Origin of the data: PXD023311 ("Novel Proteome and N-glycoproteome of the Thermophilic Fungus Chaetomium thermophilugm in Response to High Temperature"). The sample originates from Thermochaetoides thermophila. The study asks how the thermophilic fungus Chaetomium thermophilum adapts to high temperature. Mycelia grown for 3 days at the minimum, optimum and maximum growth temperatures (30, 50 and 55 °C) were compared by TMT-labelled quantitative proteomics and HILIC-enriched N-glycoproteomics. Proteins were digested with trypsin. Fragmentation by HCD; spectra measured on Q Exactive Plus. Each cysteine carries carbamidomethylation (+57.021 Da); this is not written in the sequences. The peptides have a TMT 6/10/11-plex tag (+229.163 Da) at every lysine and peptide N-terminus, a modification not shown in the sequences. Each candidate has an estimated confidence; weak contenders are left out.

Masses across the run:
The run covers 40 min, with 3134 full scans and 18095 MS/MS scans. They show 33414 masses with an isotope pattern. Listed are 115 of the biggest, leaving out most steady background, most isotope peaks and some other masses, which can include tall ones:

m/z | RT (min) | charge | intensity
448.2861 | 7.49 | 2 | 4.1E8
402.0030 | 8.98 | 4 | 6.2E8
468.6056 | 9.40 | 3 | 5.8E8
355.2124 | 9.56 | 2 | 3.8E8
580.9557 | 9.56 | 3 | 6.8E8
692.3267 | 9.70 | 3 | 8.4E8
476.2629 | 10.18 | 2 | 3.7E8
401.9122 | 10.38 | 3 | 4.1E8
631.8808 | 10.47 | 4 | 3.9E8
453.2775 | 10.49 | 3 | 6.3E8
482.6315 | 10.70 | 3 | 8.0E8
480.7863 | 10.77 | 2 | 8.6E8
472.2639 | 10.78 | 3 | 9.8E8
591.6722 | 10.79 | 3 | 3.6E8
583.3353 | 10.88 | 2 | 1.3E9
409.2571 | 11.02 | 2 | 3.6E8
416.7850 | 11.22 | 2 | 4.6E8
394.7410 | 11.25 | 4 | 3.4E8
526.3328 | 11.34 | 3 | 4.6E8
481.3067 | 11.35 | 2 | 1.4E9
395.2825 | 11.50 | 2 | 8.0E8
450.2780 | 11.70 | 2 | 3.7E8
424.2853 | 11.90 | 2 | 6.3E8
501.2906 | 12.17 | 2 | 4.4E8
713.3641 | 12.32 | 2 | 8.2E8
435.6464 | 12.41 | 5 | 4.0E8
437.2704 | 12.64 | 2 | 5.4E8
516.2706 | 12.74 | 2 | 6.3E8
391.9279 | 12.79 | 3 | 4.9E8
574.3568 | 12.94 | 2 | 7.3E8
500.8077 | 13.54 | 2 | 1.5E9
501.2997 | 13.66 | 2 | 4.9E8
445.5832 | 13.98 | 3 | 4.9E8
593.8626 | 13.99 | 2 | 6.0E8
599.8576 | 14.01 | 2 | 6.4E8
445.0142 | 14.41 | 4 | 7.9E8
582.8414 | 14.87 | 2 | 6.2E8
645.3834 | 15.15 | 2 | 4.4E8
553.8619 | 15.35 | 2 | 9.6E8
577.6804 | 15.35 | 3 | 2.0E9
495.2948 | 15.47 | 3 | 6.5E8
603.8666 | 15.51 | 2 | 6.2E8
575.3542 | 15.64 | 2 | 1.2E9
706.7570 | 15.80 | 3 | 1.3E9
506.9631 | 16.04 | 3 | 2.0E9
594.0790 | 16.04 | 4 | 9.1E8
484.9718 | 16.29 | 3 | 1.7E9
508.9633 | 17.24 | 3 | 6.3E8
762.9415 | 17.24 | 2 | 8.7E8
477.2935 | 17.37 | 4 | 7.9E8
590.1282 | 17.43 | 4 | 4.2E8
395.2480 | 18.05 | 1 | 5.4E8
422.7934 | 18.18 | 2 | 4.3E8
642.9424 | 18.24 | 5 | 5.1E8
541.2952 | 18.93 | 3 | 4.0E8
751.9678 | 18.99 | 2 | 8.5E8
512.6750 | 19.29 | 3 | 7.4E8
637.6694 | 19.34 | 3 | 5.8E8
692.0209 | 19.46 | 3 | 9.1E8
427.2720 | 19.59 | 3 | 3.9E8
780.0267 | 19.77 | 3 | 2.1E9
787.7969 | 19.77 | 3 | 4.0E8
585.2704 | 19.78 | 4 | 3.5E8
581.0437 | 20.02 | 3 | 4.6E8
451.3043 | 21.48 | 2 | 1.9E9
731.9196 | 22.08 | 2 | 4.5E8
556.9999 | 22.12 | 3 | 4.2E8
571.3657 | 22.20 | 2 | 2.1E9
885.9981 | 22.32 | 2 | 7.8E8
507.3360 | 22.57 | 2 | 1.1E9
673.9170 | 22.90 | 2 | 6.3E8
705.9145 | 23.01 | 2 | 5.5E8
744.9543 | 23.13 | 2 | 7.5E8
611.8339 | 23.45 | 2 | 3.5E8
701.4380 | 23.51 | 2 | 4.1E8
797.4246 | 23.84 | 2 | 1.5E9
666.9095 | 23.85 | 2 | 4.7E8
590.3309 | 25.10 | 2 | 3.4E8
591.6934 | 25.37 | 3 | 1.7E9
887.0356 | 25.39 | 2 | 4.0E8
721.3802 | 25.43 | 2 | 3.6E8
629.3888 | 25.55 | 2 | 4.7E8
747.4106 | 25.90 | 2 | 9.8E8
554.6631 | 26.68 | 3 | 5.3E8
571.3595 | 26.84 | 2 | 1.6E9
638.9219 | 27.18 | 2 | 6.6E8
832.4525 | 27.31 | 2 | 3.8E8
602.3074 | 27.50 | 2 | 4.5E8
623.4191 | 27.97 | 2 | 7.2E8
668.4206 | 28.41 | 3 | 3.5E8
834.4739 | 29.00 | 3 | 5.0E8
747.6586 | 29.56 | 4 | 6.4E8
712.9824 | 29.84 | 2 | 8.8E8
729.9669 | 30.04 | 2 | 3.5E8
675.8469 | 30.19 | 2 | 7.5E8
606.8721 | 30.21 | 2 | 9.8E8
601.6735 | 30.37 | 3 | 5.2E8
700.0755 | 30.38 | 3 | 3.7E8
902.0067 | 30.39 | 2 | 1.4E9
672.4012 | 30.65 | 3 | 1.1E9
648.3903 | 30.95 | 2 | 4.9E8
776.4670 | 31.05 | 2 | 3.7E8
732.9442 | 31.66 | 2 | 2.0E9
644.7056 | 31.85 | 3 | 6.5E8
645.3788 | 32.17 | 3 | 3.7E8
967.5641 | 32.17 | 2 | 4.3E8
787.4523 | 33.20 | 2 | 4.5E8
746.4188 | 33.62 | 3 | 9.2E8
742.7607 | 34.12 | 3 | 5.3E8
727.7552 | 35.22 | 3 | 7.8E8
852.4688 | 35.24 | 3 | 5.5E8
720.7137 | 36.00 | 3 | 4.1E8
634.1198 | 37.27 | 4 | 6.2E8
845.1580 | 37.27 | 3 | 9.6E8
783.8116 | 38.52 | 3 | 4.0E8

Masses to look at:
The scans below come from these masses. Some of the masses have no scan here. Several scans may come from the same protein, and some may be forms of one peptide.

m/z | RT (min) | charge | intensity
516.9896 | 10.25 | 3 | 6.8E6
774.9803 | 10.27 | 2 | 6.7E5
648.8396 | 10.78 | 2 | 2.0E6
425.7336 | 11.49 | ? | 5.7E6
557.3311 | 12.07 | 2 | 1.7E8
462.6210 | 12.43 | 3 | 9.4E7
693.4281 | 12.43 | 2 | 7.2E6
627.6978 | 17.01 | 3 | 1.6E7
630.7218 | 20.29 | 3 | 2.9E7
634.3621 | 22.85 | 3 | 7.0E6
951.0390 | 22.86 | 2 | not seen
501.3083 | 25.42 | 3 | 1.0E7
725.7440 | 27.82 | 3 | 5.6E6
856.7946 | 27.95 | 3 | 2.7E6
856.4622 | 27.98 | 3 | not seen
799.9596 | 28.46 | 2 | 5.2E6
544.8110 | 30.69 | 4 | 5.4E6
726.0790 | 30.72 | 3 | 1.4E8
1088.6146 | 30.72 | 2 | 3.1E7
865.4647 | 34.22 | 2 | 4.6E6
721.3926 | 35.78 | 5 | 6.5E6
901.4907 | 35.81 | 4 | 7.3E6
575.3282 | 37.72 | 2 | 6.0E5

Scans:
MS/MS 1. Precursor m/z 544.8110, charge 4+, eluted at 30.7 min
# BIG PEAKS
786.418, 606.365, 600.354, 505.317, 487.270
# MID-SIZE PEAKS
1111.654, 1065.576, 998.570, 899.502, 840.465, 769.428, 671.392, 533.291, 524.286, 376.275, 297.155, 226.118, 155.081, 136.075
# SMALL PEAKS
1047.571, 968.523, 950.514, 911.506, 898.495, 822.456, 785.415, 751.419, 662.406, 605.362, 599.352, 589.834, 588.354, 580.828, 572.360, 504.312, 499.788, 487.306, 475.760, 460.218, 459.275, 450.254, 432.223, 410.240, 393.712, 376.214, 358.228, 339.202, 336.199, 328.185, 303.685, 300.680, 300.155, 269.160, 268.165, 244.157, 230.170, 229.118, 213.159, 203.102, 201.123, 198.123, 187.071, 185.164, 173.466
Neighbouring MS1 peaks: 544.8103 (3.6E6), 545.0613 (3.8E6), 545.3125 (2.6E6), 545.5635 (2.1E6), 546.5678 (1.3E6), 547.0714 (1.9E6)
Interpretation: GAEIADIVLPGAAYTEK
P(correct): 99%
Peak assignments: 136.075 Imm-Y; 155.081 int PG; 185.164 int IV-CO; 187.071 int AD; 201.123 int DI-CO; 213.159 int IV; 226.118 int PGA; 229.118 int DI; 230.170 intact tag; 244.157 y2-H2O++; 268.165 int LPG; 297.155 int PGAA; 300.155 int IAD; 303.685 y3++; 328.185 int DIV; 339.202 int LPGA; 358.228 b2; 376.214 y4-H2O++; 376.275 y1; 459.275 a3; 460.218 int PGAAY; 475.760 y7-H2O++; 487.270 b3; 487.306 y2-H2O; 505.317 y2; 524.286 y8-H2O++; 533.291 y8++; 572.360 a4; 580.828 y9-H2O++; 588.354 y3-H2O; 589.834 y9++; 600.354 b4; 606.365 y3; 671.392 b5; 751.419 y4-H2O; 769.428 y4; 786.418 b6; 822.456 y5-H2O; 840.465 y5; 899.502 b7; 911.506 y6; 950.514 y7-H2O; 968.523 y7; 998.570 b8; 1047.571 y8-H2O; 1065.576 y8; 1111.654 b9

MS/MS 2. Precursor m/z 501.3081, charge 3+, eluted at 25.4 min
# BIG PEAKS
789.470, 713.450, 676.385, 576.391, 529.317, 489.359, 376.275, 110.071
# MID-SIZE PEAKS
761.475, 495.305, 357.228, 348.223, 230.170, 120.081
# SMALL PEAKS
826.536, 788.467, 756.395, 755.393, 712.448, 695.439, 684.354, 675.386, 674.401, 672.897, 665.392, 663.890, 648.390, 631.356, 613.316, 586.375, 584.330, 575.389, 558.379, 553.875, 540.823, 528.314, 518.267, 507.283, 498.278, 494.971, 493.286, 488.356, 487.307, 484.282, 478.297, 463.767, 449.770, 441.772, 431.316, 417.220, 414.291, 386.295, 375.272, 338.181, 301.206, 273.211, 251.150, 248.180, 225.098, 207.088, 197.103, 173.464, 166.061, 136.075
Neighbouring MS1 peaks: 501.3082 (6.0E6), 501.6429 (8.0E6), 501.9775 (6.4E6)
Interpretation: AIDFIHSIK
P(correct): 99%
Peak assignments: 110.071 Imm-H; 120.081 Imm-F; 197.103 int HS-CO; 207.088 int HS-H2O; 225.098 int HS; 230.170 intact tag; 251.150 int IH; 273.211 a1; 301.206 b1; 338.181 int IHS; 348.223 y4-H2O++; 357.228 y4++; 376.275 y1; 386.295 a2; 414.291 b2; 463.767 b6++; 478.297 y6-H2O++; 487.307 y6++; 489.359 y2; 495.305 p-H2O+++; 498.278 b7-H2O++; 507.283 b7++; 529.317 b3; 558.379 y3-H2O; 576.391 y3; 648.390 a4; 676.385 b4; 695.439 y4-H2O; 713.450 y4; 761.475 a5; 789.470 b5; 826.536 y5

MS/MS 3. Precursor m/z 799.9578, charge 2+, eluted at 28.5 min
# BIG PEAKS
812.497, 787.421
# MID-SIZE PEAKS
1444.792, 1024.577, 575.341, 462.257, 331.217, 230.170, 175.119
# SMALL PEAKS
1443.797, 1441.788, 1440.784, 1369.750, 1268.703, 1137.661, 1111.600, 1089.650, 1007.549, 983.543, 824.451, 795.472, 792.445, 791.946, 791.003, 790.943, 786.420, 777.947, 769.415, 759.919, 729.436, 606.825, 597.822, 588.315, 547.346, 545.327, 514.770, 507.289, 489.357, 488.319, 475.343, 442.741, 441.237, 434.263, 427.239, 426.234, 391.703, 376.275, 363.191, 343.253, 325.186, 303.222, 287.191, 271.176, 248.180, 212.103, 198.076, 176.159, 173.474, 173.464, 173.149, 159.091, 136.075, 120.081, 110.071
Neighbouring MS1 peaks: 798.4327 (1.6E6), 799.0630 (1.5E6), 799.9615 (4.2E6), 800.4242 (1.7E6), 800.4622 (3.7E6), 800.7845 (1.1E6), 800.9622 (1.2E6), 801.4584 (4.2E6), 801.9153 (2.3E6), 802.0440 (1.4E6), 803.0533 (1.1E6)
Interpretation: TMLPDPVQTVLR
P(correct): 99%
Peak assignments: 175.119 y1; 230.170 intact tag; 271.176 y2-NH3; 303.222 a1; 325.186 int PVQ; 331.217 b1; 426.234 int PVQT; 434.263 a2; 462.257 b2; 488.319 y4; 547.346 a3; 575.341 b3; 769.415 b5-H2O; 787.421 b5; 795.472 y7-NH3; 812.497 y7; 983.543 b7; 1007.549 y9-NH3; 1024.577 y9; 1111.600 b8; 1137.661 y10; 1268.703 y11

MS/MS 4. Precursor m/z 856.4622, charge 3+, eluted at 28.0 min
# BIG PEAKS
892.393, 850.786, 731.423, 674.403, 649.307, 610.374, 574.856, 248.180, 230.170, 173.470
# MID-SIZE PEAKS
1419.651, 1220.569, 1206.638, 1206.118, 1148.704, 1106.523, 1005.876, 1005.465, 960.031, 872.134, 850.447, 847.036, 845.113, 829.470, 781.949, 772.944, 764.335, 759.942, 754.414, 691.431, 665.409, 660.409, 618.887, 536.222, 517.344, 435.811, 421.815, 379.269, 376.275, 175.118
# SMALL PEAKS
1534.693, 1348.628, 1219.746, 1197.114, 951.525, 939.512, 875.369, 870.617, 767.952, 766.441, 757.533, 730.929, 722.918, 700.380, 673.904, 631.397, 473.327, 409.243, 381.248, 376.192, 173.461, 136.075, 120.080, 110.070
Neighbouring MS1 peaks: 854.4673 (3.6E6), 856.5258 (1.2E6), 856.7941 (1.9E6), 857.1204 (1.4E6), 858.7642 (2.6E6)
Interpretation: KGLIYDAQNTLQDICGSGR
P(correct): 99%
Peak assignments: 136.075 Imm-Y; 175.118 y1; 230.170 intact tag; 376.192 y4; 379.269 b3++; 435.811 b4++; 517.344 b5++; 536.222 y5; 574.856 b6++; 610.374 b7++; 649.307 y6; 674.403 b8++; 722.918 b9-NH3++; 731.423 b9++; 757.533 b3; 764.335 y7; 772.944 b10-H2O++; 781.949 b10++; 850.447 p-H2O+++; 850.786 p-NH3+++; 870.617 b4; 875.369 y8-NH3; 892.393 y8; 951.525 b13-NH3++; 960.031 b13++; 1005.465 y9; 1106.523 y10; 1148.704 b6; 1219.746 b7; 1220.569 y11; 1348.628 y12; 1419.651 y13; 1534.693 y14

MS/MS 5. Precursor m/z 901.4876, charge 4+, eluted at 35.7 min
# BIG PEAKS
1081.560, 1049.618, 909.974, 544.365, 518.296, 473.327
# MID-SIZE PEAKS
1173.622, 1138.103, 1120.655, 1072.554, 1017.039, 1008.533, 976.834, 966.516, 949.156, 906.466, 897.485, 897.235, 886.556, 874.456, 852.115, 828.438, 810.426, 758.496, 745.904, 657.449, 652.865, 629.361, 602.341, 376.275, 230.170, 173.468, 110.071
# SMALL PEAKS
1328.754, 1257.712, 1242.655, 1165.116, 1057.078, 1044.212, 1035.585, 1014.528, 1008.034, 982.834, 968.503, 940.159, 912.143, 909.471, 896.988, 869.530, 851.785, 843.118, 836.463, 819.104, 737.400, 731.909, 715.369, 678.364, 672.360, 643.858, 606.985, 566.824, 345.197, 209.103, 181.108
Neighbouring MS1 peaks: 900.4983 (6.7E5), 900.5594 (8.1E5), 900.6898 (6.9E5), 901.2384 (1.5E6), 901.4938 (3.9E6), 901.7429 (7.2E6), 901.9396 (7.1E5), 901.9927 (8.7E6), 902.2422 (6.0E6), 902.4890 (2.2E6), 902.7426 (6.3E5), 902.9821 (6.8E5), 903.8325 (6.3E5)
Interpretation: DGKFEPATWEQALTEIAHAYQTLAPK
P(correct): 99%
Peak assignments: 110.071 Imm-H; 181.108 int AH-CO; 209.103 int AH; 230.170 intact tag; 345.197 b1; 376.275 y1; 473.327 y2; 518.296 b5++; 544.365 y3; 566.824 b6++; 602.341 b7++; 629.361 y9++; 643.858 b8-H2O++; 652.865 b8++; 657.449 y4; 745.904 b9++; 758.496 y5; 810.426 b10++; 828.438 b18+++; 836.463 y13++; 852.115 b19+++; 869.530 y6-NH3; 874.456 b11++; 886.556 y6; 896.988 p-H2O++++; 897.235 p-NH3++++; 897.485 p-NH3++++ iso1; 906.466 b20+++; 909.974 b12++; 949.156 b21+++; 966.516 b13++; 982.834 b22+++; 1008.034 b14-H2O++; 1008.533 b14-NH3++; 1017.039 b14++; 1035.585 b5; 1044.212 b24+++; 1049.618 y7; 1057.078 y17++; 1072.554 b15-H2O++; 1081.560 b15++; 1120.655 y8; 1138.103 b16++; 1165.116 b17-NH3++; 1173.622 b17++; 1257.712 y9; 1328.754 y10

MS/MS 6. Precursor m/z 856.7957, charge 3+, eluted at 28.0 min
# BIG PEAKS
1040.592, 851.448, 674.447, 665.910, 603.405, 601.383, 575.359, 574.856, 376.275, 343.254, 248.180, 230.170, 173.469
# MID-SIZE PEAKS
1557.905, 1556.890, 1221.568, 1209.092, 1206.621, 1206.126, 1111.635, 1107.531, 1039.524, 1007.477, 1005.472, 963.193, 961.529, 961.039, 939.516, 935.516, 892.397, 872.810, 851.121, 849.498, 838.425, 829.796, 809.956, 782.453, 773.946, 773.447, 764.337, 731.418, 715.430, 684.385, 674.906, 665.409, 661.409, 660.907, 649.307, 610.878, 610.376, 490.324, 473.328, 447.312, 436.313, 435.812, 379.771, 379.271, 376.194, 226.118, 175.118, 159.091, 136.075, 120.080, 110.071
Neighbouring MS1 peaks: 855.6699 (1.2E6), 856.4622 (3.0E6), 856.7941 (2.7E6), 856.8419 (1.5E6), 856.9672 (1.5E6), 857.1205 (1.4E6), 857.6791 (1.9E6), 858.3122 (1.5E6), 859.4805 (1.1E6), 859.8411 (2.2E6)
Interpretation: KGLIYDAQNTLQDICGSGR via the M+1 peak
P(correct): 95%
Peak assignments: 136.075 Imm-Y; 175.118 y1; 230.170 intact tag; 376.194 y4; 379.271 b3++; 379.771 b3++ iso1; 435.812 b4++; 436.313 b4++ iso1; 574.856 b6++; 575.359 b6++ iso1; 610.376 b7++; 610.878 b7++ iso1; 649.307 y6; 665.409 b8-H2O++; 665.910 b8-H2O++ iso1; 731.418 b9++; 764.337 y7; 773.447 b10-NH3++; 773.946 b10-NH3++ iso1; 892.397 y8; 1005.472 y9

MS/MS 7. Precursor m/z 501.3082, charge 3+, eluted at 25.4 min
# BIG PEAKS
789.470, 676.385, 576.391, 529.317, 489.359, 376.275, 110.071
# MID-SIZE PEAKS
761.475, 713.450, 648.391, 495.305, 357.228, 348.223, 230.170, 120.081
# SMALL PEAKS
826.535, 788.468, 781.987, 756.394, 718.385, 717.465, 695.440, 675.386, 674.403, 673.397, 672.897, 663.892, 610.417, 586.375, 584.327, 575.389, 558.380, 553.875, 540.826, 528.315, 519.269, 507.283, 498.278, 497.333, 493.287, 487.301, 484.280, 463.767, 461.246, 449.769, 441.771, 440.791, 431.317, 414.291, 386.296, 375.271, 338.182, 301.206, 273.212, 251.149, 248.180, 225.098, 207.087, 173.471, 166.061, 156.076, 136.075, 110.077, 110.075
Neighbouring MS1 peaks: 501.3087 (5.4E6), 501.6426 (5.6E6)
The same precursor as scan 2 and at about the same time. Shared peaks include that scan's b7++, y1, y2, y3, y4, y4++, y5 and y6++.
Interpretation: AIDFIHSIK
P(correct): 99%
Peak assignments: 110.071 Imm-H; 120.081 Imm-F; 207.087 int HS-H2O; 225.098 int HS; 230.170 intact tag; 251.149 int IH; 273.212 a1; 301.206 b1; 338.182 int IHS; 348.223 y4-H2O++; 357.228 y4++; 376.275 y1; 386.296 a2; 414.291 b2; 463.767 b6++; 487.301 y6++; 489.359 y2; 495.305 p-H2O+++; 498.278 b7-H2O++; 507.283 b7++; 529.317 b3; 558.380 y3-H2O; 576.391 y3; 648.391 a4; 676.385 b4; 695.440 y4-H2O; 713.450 y4; 761.475 a5; 789.470 b5; 826.535 y5

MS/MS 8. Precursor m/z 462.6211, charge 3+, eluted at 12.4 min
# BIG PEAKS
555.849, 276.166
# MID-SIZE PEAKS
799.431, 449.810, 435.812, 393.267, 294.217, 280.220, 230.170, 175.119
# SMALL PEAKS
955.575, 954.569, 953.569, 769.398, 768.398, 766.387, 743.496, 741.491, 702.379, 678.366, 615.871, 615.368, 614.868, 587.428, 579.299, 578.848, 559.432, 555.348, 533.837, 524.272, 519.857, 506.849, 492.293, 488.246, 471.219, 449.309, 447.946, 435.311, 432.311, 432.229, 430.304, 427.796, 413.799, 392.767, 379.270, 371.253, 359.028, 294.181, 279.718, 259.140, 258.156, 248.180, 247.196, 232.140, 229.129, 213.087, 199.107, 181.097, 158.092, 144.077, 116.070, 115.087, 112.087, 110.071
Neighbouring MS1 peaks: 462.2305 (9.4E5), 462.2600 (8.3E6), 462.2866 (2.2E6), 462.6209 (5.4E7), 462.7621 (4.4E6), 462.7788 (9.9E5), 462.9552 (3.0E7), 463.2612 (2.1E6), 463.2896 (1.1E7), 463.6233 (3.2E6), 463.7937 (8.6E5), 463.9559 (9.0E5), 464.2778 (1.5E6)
Interpretation: KPTIPDTR
P(correct): 99%
Peak assignments: 112.087 Imm-R-NH3; 158.092 y1-NH3; 175.119 y1; 181.097 int PT-H2O; 199.107 int PT; 213.087 int PD; 230.170 intact tag; 258.156 y2-H2O; 259.140 y2-NH3; 276.166 y2; 294.217 b1++; 393.267 b3++; 449.810 b4++; 471.219 y4-NH3; 488.246 y4; 524.272 int PTIPD; 555.849 b6++; 559.432 a1; 587.428 b1; 702.379 y6; 799.431 y7

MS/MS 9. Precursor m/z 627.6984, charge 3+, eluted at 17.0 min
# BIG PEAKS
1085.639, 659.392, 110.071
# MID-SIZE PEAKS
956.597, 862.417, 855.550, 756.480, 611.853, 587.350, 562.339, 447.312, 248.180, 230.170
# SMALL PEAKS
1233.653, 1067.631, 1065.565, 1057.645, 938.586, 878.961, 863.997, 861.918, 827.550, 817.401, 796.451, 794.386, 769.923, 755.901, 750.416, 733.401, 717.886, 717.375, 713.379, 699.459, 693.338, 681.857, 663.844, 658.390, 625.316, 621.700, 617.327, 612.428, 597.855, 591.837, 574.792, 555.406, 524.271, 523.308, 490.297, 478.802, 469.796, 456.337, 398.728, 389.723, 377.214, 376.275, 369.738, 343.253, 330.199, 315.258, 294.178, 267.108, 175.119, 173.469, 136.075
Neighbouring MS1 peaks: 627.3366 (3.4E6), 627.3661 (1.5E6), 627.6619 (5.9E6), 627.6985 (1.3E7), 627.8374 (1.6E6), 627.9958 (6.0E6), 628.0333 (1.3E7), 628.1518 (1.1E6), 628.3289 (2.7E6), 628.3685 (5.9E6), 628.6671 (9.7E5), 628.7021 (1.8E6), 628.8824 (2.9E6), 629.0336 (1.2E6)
Interpretation: IIVGSGVTEHPDAK
P(correct): 99%
Peak assignments: 110.071 Imm-H; 230.170 intact tag; 267.108 int EH; 315.258 a1; 330.199 y4++; 343.253 b1; 376.275 y1; 389.723 y5-H2O++; 398.728 y5++; 447.312 y2; 456.337 b2; 555.406 b3; 562.339 y3; 611.853 b10++; 612.428 b4; 621.700 p-H2O+++; 659.392 y4; 663.844 y11++; 699.459 b5; 713.379 y12++; 717.886 b12++; 756.480 b6; 769.923 y13++; 796.451 y5; 827.550 a7; 855.550 b7; 938.586 b8-H2O; 956.597 b8; 1057.645 a9; 1067.631 b9-H2O; 1085.639 b9

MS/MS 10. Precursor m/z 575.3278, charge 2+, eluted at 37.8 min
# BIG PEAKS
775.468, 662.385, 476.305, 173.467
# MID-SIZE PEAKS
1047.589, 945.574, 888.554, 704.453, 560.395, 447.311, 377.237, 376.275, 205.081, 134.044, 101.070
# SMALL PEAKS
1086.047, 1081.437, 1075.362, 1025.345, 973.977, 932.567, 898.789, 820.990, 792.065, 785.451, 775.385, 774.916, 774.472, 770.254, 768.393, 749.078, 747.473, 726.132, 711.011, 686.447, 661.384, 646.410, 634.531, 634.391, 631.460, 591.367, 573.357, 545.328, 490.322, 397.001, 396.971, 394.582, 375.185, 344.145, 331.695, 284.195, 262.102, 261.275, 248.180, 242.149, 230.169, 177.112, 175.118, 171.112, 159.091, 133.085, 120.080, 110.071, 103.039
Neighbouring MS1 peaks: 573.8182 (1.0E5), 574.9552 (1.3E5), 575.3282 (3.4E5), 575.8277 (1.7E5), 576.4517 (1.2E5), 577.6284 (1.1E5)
Interpretation: FVWLLGAD
P(correct): 99%
Peak assignments: 120.080 Imm-F; 134.044 y1; 159.091 Imm-W; 171.112 int LG; 205.081 y2; 230.169 intact tag; 242.149 int LGA; 262.102 y3; 284.195 int LLG; 375.185 y4; 377.237 b1; 476.305 b2; 634.391 a3; 662.385 b3; 747.473 a4; 775.468 b4; 888.554 b5; 945.574 b6

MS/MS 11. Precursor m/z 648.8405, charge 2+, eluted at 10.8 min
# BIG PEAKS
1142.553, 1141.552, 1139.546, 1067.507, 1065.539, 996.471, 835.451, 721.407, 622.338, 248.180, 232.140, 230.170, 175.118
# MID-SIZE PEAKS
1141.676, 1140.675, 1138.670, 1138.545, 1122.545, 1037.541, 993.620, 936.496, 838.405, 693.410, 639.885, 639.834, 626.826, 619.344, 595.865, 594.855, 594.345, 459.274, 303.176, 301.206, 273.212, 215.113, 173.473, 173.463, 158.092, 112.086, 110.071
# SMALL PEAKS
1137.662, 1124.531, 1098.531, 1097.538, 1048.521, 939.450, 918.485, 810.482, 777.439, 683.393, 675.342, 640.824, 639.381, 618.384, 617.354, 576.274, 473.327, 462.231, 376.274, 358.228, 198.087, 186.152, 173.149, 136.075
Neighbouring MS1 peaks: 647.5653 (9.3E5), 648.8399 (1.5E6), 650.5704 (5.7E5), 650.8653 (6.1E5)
Interpretation: AGTYVNTEGR
P(correct): 99%
Peak assignments: 112.086 Imm-R-NH3; 136.075 Imm-Y; 158.092 y1-NH3; 175.118 y1; 215.113 y2-NH3; 230.170 intact tag; 232.140 y2; 273.212 a1; 301.206 b1; 358.228 b2; 459.274 b3; 462.231 y4; 576.274 y5; 594.345 a4; 622.338 b4; 639.834 p-H2O++; 675.342 y6; 693.410 a5; 721.407 b5; 835.451 b6; 838.405 y7; 918.485 b7-H2O; 936.496 b7; 939.450 y8; 996.471 y9; 1037.541 a8; 1048.521 b8-NH3; 1065.539 b8

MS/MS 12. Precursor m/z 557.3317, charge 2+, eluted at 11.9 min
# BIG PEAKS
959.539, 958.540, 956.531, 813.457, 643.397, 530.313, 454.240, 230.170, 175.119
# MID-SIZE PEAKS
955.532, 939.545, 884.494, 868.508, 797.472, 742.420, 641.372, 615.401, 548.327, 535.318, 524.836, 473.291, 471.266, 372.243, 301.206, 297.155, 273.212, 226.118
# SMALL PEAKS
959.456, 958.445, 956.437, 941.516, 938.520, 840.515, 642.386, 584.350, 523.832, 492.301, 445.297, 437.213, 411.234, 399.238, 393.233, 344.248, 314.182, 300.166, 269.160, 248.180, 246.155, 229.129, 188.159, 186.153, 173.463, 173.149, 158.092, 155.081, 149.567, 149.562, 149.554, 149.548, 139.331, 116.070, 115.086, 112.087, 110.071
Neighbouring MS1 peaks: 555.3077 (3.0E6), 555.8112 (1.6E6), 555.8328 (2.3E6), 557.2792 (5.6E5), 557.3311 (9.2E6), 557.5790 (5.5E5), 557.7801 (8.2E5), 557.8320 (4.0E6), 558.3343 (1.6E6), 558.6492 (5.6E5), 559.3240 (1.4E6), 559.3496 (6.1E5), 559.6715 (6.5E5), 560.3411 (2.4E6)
Interpretation: AATGLPGAAR
P(correct): 99%
Peak assignments: 112.087 Imm-R-NH3; 155.081 int PG; 158.092 y1-NH3; 175.119 y1; 226.118 int PGA; 229.129 y2-NH3; 230.170 intact tag; 246.155 y2; 273.212 a1; 297.155 int PGAA; 300.166 y3-NH3; 301.206 b1; 344.248 a2; 372.243 b2; 445.297 a3; 454.240 y5-NH3; 471.266 y5; 473.291 b3; 530.313 b4; 548.327 p-H2O++; 584.350 y6; 615.401 a5; 641.372 y7; 643.397 b5; 742.420 y8; 797.472 b7; 813.457 y9; 840.515 a8; 868.508 b8; 939.545 b9

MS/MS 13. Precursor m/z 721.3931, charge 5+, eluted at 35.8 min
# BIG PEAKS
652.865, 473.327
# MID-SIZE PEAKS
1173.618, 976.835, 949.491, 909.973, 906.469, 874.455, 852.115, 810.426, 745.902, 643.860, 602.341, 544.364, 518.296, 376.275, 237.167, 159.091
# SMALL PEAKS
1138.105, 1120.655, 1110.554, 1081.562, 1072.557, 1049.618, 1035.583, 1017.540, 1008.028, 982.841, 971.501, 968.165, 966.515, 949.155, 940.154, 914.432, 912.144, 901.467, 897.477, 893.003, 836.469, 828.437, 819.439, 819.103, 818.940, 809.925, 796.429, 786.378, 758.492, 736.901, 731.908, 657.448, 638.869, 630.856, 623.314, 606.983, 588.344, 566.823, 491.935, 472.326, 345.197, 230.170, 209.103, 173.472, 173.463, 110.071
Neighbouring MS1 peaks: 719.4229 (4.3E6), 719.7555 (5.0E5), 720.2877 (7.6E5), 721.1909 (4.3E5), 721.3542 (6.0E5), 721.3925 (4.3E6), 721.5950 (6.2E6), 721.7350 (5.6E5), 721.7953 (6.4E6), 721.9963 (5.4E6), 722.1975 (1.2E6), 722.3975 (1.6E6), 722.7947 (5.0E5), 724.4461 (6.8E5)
Same neutral mass as scan 5, at another charge and at about the same time. Recurring here: scan 5's y1, y2, y3, y4, y5, y7, y8 and y13++.
Interpretation: DGKFEPATWEQALTEIAHAYQTLAPK
P(correct): 99%
Peak assignments: 110.071 Imm-H; 159.091 Imm-W; 209.103 int AH; 230.170 intact tag; 237.167 y2++; 345.197 b1; 376.275 y1; 473.327 y2; 518.296 b5++; 544.364 y3; 566.823 b6++; 602.341 b7++; 643.860 b8-H2O++; 652.865 b8++; 657.448 y4; 736.901 b9-H2O++; 745.902 b9++; 758.492 y5; 810.426 b10++; 828.437 b18+++; 836.469 y13++; 852.115 b19+++; 874.455 b11++; 893.003 y14++; 901.467 b12-NH3++; 906.469 b20+++; 909.973 b12++; 949.155 b21+++; 949.491 b21+++ iso1; 966.515 b13++; 982.841 b22+++; 1008.028 b14-H2O++; 1035.583 b5; 1049.618 y7; 1072.557 b15-H2O++; 1081.562 b15++; 1120.655 y8; 1138.105 b16++; 1173.618 b17++

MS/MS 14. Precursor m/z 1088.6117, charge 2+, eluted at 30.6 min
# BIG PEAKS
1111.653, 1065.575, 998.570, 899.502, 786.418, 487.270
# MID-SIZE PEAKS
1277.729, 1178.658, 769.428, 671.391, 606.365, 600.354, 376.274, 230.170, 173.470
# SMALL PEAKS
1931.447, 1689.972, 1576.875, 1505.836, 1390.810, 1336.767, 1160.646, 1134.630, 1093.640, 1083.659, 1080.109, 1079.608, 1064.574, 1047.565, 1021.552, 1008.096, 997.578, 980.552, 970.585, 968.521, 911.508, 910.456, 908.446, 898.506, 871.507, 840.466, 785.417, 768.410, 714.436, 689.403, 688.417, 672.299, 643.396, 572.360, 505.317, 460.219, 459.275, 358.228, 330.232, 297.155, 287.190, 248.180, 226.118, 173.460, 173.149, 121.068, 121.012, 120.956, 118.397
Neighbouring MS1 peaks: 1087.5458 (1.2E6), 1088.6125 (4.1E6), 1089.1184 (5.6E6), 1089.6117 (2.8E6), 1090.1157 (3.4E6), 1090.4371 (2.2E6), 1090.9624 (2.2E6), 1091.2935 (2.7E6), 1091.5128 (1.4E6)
Same neutral mass as scan 1, at another charge and at about the same time. Shared peaks include that scan's y1, y2, y3, y4, y5, y6, y7 and y8.
Interpretation: GAEIADIVLPGAAYTEK
P(correct): 99%
Peak assignments: 226.118 int PGA; 230.170 intact tag; 287.190 b1; 297.155 int PGAA; 330.232 a2; 358.228 b2; 376.274 y1; 459.275 a3; 460.219 int PGAAY; 487.270 b3; 505.317 y2; 572.360 a4; 600.354 b4; 606.365 y3; 643.396 a5; 671.391 b5; 768.410 b6-H2O; 769.428 y4; 786.418 b6; 840.466 y5; 871.507 a7; 899.502 b7; 911.508 y6; 968.521 y7; 980.552 b8-H2O; 998.570 b8; 1047.565 y8-H2O; 1065.575 y8; 1079.608 p-H2O++; 1080.109 p-NH3++; 1083.659 a9; 1093.640 b9-H2O; 1111.653 b9; 1160.646 y9-H2O; 1178.658 y9; 1277.729 y10; 1336.767 b12; 1390.810 y11; 1505.836 y12; 1576.875 y13; 1689.972 y14

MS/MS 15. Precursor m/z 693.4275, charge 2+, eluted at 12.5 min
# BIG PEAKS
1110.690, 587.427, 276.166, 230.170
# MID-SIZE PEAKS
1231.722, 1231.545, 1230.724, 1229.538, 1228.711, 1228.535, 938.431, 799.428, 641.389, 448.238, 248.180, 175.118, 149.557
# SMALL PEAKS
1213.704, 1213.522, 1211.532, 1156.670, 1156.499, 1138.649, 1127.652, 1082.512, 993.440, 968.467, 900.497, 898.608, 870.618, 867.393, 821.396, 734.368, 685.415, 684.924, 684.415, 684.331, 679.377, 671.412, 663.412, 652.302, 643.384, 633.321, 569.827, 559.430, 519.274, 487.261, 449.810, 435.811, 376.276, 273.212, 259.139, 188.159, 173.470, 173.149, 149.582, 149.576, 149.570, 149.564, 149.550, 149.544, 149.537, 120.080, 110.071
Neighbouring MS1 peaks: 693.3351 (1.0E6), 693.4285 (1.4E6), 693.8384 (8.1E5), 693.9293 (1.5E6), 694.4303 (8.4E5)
The same neutral mass as scan 8, in a different charge state and at about the same time. Recurring here: scan 8's b1, b4++, y1, y2 and y7.
Interpretation: KPTIPDTR
P(correct): 90%
Peak assignments: 175.118 y1; 230.170 intact tag; 259.139 y2-NH3; 276.166 y2; 449.810 b4++; 559.430 a1; 587.427 b1; 799.428 y7; 870.618 a4; 898.608 b4; 1110.690 b6

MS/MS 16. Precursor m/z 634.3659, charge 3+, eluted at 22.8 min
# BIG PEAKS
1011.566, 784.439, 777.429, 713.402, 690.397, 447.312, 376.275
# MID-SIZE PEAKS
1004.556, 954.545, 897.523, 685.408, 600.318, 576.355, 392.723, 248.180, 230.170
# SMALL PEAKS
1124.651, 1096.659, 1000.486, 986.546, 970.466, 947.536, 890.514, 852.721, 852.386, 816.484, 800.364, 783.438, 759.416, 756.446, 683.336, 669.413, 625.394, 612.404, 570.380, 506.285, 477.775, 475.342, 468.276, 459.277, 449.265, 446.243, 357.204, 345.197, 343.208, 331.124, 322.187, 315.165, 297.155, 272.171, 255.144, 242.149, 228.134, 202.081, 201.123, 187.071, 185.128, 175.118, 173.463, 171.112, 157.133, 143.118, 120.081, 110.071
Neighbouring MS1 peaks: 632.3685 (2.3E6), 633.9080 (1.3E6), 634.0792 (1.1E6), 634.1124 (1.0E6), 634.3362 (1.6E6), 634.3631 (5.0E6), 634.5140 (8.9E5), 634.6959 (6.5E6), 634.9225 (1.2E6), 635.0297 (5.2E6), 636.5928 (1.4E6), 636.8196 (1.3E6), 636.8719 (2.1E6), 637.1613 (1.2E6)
Interpretation: DTPGIAIGGLSGGEAK
P(correct): 90%
Peak assignments: 143.118 int GI-CO; 157.133 int IA-CO; 171.112 int GI; 185.128 int IA; 187.071 int GE; 201.123 int LS; 202.081 int SGG; 228.134 int IGG; 230.170 intact tag; 242.149 int GIA; 315.165 int GGLS; 331.124 int SGGE; 345.197 b1; 376.275 y1; 446.243 b2; 447.312 y2; 576.355 y3; 600.318 b4; 685.408 a5; 690.397 y5; 713.402 b5; 756.446 a6; 759.416 y6-H2O; 777.429 y6; 784.439 b6; 890.514 y7; 897.523 b7; 947.536 y8; 954.545 b8; 986.546 y9-H2O; 1004.556 y9; 1011.566 b9; 1096.659 a10; 1124.651 b10

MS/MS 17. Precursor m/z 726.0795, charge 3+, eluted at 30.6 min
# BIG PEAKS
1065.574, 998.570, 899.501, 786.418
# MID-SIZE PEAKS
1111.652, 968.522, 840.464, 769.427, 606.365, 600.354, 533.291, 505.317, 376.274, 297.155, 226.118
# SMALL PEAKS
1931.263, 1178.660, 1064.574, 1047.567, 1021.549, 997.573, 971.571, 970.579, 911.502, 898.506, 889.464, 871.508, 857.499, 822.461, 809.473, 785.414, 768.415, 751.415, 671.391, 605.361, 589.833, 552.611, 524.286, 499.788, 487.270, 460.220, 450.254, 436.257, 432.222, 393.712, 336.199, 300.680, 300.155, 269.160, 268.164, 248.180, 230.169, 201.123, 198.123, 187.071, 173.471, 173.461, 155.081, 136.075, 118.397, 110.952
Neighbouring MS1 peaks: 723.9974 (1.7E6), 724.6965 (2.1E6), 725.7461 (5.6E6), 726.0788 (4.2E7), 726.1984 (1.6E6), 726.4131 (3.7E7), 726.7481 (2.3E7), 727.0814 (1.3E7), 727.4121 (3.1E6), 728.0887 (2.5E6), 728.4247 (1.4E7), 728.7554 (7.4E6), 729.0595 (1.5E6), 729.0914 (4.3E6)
The same neutral mass as scan 1, in a different charge state and at about the same time. The peaks in common include scan 1's y3, y4, y5, y6, y7, y8, y8++ and y9++.
Interpretation: GAEIADIVLPGAAYTEK
P(correct): 99%
Peak assignments: 136.075 Imm-Y; 155.081 int PG; 187.071 int AD; 226.118 int PGA; 230.169 intact tag; 268.164 int LPG; 297.155 int PGAA; 300.155 int IAD; 376.274 y1; 460.220 int PGAAY; 487.270 b3; 505.317 y2; 524.286 y8-H2O++; 533.291 y8++; 589.833 y9++; 600.354 b4; 606.365 y3; 671.391 b5; 751.415 y4-H2O; 769.427 y4; 786.418 b6; 822.461 y5-H2O; 840.464 y5; 871.508 a7; 899.501 b7; 911.502 y6; 968.522 y7; 970.579 a8; 998.570 b8; 1047.567 y8-H2O; 1065.574 y8; 1111.652 b9; 1178.660 y9

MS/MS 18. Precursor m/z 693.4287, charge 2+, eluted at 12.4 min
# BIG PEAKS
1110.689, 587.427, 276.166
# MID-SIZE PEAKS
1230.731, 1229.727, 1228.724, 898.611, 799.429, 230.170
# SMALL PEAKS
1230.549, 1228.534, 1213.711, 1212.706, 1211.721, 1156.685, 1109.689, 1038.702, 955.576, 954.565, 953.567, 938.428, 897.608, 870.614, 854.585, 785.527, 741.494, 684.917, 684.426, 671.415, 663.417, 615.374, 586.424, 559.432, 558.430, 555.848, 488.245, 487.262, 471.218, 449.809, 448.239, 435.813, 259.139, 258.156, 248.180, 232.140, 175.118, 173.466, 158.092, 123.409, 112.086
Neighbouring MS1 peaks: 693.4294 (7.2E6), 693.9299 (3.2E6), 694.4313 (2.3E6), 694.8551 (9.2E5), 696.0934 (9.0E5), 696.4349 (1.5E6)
The same neutral mass as scan 8, at another charge and at about the same time. Recurring here: that scan's b1, b4++, b6++, y1, y2, y4 and y7.
Interpretation: KPTIPDTR
P(correct): 98%
Peak assignments: 112.086 Imm-R-NH3; 158.092 y1-NH3; 175.118 y1; 230.170 intact tag; 258.156 y2-H2O; 259.139 y2-NH3; 276.166 y2; 449.809 b4++; 471.218 y4-NH3; 488.245 y4; 555.848 b6++; 559.432 a1; 587.427 b1; 684.426 p-H2O++; 684.917 p-NH3++; 785.527 b3; 799.429 y7; 870.614 a4; 898.611 b4; 1110.689 b6

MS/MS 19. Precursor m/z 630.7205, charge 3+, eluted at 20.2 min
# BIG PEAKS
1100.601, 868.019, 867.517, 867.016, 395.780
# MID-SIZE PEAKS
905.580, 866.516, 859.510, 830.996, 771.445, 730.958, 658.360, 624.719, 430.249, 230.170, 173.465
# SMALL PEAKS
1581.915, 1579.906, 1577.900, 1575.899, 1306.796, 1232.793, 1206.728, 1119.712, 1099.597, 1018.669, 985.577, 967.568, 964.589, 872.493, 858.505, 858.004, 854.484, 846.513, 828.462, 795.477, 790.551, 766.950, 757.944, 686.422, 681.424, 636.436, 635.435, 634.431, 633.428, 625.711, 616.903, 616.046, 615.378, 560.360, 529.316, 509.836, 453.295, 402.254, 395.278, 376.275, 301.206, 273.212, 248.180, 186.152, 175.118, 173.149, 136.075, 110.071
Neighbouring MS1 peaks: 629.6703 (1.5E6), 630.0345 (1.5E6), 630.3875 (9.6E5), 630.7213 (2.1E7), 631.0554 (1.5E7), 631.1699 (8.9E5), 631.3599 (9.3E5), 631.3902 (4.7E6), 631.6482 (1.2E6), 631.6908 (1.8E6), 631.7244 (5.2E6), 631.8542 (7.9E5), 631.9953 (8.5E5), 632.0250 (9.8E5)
Interpretation: AEVELTIDGKK
P(correct): 99%
Peak assignments: 230.170 intact tag; 273.212 a1; 301.206 b1; 376.275 y1; 395.780 y3++; 402.254 a2; 430.249 b2; 453.295 y4++; 509.836 y5++; 529.316 b3; 560.360 y6++; 616.903 y7++; 624.719 p-H2O+++; 658.360 b4; 681.424 y8++; 730.958 y9++; 757.944 b10++; 771.445 b5; 790.551 y3; 795.477 y10++; 854.484 b6-H2O; 872.493 b6; 905.580 y4; 967.568 b7-H2O; 985.577 b7; 1018.669 y5; 1100.601 b8; 1119.712 y6; 1232.793 y7

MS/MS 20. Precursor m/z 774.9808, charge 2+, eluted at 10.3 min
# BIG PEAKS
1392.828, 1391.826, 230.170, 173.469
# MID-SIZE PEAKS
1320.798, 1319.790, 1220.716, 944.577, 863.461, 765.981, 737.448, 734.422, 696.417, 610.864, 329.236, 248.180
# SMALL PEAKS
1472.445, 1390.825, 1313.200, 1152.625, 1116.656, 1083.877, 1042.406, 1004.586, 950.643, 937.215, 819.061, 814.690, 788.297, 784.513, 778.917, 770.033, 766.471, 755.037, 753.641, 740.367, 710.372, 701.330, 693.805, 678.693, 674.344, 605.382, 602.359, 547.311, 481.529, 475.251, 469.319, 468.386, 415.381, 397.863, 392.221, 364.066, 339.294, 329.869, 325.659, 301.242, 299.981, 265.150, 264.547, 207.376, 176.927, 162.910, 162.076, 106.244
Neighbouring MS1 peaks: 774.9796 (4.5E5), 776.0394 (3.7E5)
Interpretation: VKEETAGK
P(correct): 98%
Peak assignments: 230.170 intact tag; 301.242 a1; 329.236 b1; 605.382 y4; 610.864 y7++; 734.422 y5; 765.981 p-H2O++; 766.471 p-NH3++; 863.461 y6; 944.577 b4; 1116.656 b6; 1220.716 y7

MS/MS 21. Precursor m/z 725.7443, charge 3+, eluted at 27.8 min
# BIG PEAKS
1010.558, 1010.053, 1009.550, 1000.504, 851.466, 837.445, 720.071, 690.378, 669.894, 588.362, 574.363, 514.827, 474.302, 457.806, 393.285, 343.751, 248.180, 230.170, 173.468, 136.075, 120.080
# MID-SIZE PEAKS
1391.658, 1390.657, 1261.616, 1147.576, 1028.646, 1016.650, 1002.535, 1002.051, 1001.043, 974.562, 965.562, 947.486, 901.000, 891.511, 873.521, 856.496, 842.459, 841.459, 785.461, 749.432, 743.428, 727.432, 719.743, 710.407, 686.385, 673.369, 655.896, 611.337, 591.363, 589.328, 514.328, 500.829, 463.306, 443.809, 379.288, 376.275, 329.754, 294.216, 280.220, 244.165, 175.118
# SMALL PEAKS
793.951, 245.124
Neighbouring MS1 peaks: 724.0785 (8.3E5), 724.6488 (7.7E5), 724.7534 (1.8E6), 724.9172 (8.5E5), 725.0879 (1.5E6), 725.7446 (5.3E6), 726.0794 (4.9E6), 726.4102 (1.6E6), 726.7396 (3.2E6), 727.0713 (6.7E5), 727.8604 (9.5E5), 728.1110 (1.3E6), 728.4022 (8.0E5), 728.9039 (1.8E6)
Interpretation: KVVENFYFTDVISR
P(correct): 99%
Peak assignments: 120.080 Imm-F; 136.075 Imm-Y; 175.118 y1; 230.170 intact tag; 245.124 y2-NH3; 294.216 b1++; 343.751 b2++; 393.285 b3++; 457.806 b4++; 474.302 y4; 514.827 b5++; 588.362 b6++; 589.328 y5; 669.894 b7++; 690.378 y6; 719.743 p-H2O+++; 720.071 p-NH3+++; 743.428 b8++; 793.951 b9++; 837.445 y7; 842.459 b10-H2O++; 851.466 b10++; 901.000 b11++; 1000.504 y8; 1028.646 b5; 1147.576 y9; 1261.616 y10; 1390.657 y11; 1391.658 y11 iso1

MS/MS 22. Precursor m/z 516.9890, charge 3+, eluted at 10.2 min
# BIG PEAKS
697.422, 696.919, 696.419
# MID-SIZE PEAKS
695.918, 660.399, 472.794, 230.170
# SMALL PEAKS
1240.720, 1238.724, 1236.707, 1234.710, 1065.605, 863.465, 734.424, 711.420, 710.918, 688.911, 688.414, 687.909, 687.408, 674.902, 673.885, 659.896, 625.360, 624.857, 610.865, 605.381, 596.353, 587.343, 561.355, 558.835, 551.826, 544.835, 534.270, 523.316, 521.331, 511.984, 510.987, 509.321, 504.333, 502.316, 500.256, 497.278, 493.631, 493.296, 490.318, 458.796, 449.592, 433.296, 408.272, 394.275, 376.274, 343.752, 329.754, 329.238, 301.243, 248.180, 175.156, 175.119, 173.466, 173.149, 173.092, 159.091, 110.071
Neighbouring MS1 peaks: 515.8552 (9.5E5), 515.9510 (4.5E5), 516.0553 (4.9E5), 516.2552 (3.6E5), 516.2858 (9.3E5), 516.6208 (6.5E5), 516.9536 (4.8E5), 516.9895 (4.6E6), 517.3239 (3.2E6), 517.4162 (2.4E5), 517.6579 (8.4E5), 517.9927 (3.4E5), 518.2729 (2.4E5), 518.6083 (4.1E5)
The same neutral mass as scan 20, at another charge and at about the same time. Shared peaks include that scan's b1, y4, y5, y6 and y7++.
Interpretation: VKEETAGK
P(correct): 99%
Peak assignments: 230.170 intact tag; 301.243 a1; 329.238 b1; 343.752 b2++; 376.274 y1; 408.272 b3++; 433.296 y2; 472.794 b4++; 504.333 y3; 510.987 p-H2O+++; 523.316 b5++; 558.835 b6++; 587.343 b7++; 605.381 y4; 610.865 y7++; 734.424 y5; 863.465 y6

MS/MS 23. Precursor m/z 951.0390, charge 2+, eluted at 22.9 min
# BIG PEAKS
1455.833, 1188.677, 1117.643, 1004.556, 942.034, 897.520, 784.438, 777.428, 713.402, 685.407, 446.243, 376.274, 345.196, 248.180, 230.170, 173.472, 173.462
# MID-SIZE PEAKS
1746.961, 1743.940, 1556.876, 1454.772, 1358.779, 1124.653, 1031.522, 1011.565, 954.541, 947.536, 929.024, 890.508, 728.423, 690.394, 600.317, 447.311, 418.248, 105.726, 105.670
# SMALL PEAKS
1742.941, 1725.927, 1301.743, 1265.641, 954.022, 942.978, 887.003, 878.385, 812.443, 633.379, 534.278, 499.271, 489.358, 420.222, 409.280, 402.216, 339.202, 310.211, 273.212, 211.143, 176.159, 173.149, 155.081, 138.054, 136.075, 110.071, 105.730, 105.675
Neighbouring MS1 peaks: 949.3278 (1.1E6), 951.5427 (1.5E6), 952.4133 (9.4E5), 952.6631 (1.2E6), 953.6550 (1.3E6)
The same neutral mass as scan 16, in a different charge state and at about the same time. The peaks in common include scan 16's b10, y1, y2, y5, y6, y7, y8 and y9.
Interpretation: DTPGIAIGGLSGGEAK
P(correct): 99%
Peak assignments: 155.081 int PG; 230.170 intact tag; 339.202 int PGIA; 345.196 b1; 376.274 y1; 418.248 a2; 446.243 b2; 447.311 y2; 600.317 b4; 633.379 y4; 685.407 a5; 690.394 y5; 713.402 b5; 728.423 y14++; 777.428 y6; 784.438 b6; 890.508 y7; 897.520 b7; 942.034 p-H2O++; 947.536 y8; 954.541 b8; 1004.556 y9; 1011.565 b9; 1117.643 y10; 1124.653 b10; 1188.677 y11; 1358.779 y13; 1454.772 b14; 1455.833 y14; 1556.876 y15

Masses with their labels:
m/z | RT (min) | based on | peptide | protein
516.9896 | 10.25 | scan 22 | VKEETAGK | HMG box domain-containing protein (G0S0C7)
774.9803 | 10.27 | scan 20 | VKEETAGK | HMG box domain-containing protein (G0S0C7)
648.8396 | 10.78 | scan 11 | AGTYVNTEGR | NADH-ubiquinone oxidoreductase 78 kDa subunit, mitochondrial (G0RYA1)
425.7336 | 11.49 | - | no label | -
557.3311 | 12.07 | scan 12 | AATGLPGAAR | NADH-ubiquinone oxidoreductase 78 kDa subunit, mitochondrial (G0RYA1)
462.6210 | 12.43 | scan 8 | KPTIPDTR | HMG box domain-containing protein (G0S0C7)
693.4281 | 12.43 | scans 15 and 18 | KPTIPDTR | HMG box domain-containing protein (G0S0C7)
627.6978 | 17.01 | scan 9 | IIVGSGVTEHPDAK | NADH-ubiquinone oxidoreductase 78 kDa subunit, mitochondrial (G0RYA1)
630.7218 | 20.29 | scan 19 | AEVELTIDGKK | NADH-ubiquinone oxidoreductase 78 kDa subunit, mitochondrial (G0RYA1)
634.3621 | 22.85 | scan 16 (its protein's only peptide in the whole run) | DTPGIAIGGLSGGEAK | Queuine tRNA-ribosyltransferase catalytic subunit 1 (G0S897) (rests on one peptide)
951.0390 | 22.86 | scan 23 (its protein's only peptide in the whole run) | DTPGIAIGGLSGGEAK | Queuine tRNA-ribosyltransferase catalytic subunit 1 (G0S897) (rests on one peptide)
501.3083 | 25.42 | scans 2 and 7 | AIDFIHSIK | NIP1
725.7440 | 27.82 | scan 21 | KVVENFYFTDVISR | NADH-ubiquinone oxidoreductase 78 kDa subunit, mitochondrial (G0RYA1)
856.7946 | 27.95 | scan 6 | KGLIYDAQNTLQDICGSGR via the M+1 peak | NIP1
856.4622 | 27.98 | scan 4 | KGLIYDAQNTLQDICGSGR | NIP1
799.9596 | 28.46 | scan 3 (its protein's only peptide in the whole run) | TMLPDPVQTVLR | Xylanolytic transcriptional activator regulatory domain-containing protein (G0S5T0) (rests on one peptide)
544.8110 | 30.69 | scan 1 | GAEIADIVLPGAAYTEK | NADH-ubiquinone oxidoreductase 78 kDa subunit, mitochondrial (G0RYA1)
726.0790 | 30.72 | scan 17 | GAEIADIVLPGAAYTEK | NADH-ubiquinone oxidoreductase 78 kDa subunit, mitochondrial (G0RYA1)
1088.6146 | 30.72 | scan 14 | GAEIADIVLPGAAYTEK | NADH-ubiquinone oxidoreductase 78 kDa subunit, mitochondrial (G0RYA1)
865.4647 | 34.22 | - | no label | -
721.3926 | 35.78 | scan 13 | DGKFEPATWEQALTEIAHAYQTLAPK | NADH-ubiquinone oxidoreductase 78 kDa subunit, mitochondrial (G0RYA1)
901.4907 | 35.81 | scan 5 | DGKFEPATWEQALTEIAHAYQTLAPK | NADH-ubiquinone oxidoreductase 78 kDa subunit, mitochondrial (G0RYA1)
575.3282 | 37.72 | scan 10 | FVWLLGAD | NADH-ubiquinone oxidoreductase 78 kDa subunit, mitochondrial (G0RYA1)

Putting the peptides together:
- Scans 1, 5, 9, 10, 11, 12, 13, 14, 17, 19 and 21: 8 peptides of NADH-ubiquinone oxidoreductase 78 kDa subunit, mitochondrial (CTHT_0005960, G0RYA1, Chaetomium thermophilum). These scans cover residues 39-49, 322-347, 487-500, 556-563, 586-612, 618-627 and 698-711 of its 750 residues.
- Scans 2, 4, 6 and 7: 2 peptides of Eukaryotic translation initiation factor 3 subunit C (NIP1, G0SFL2, Chaetomium thermophilum). These scans cover residues 557-575 and 688-696 of its 866 residues.
- Scans 8, 15, 18, 20 and 22: 2 peptides of HMG box domain-containing protein (CTHT_0009550, G0S0C7, Chaetomium thermophilum). These scans cover residues 145-152 and 228-235 of its 305 residues.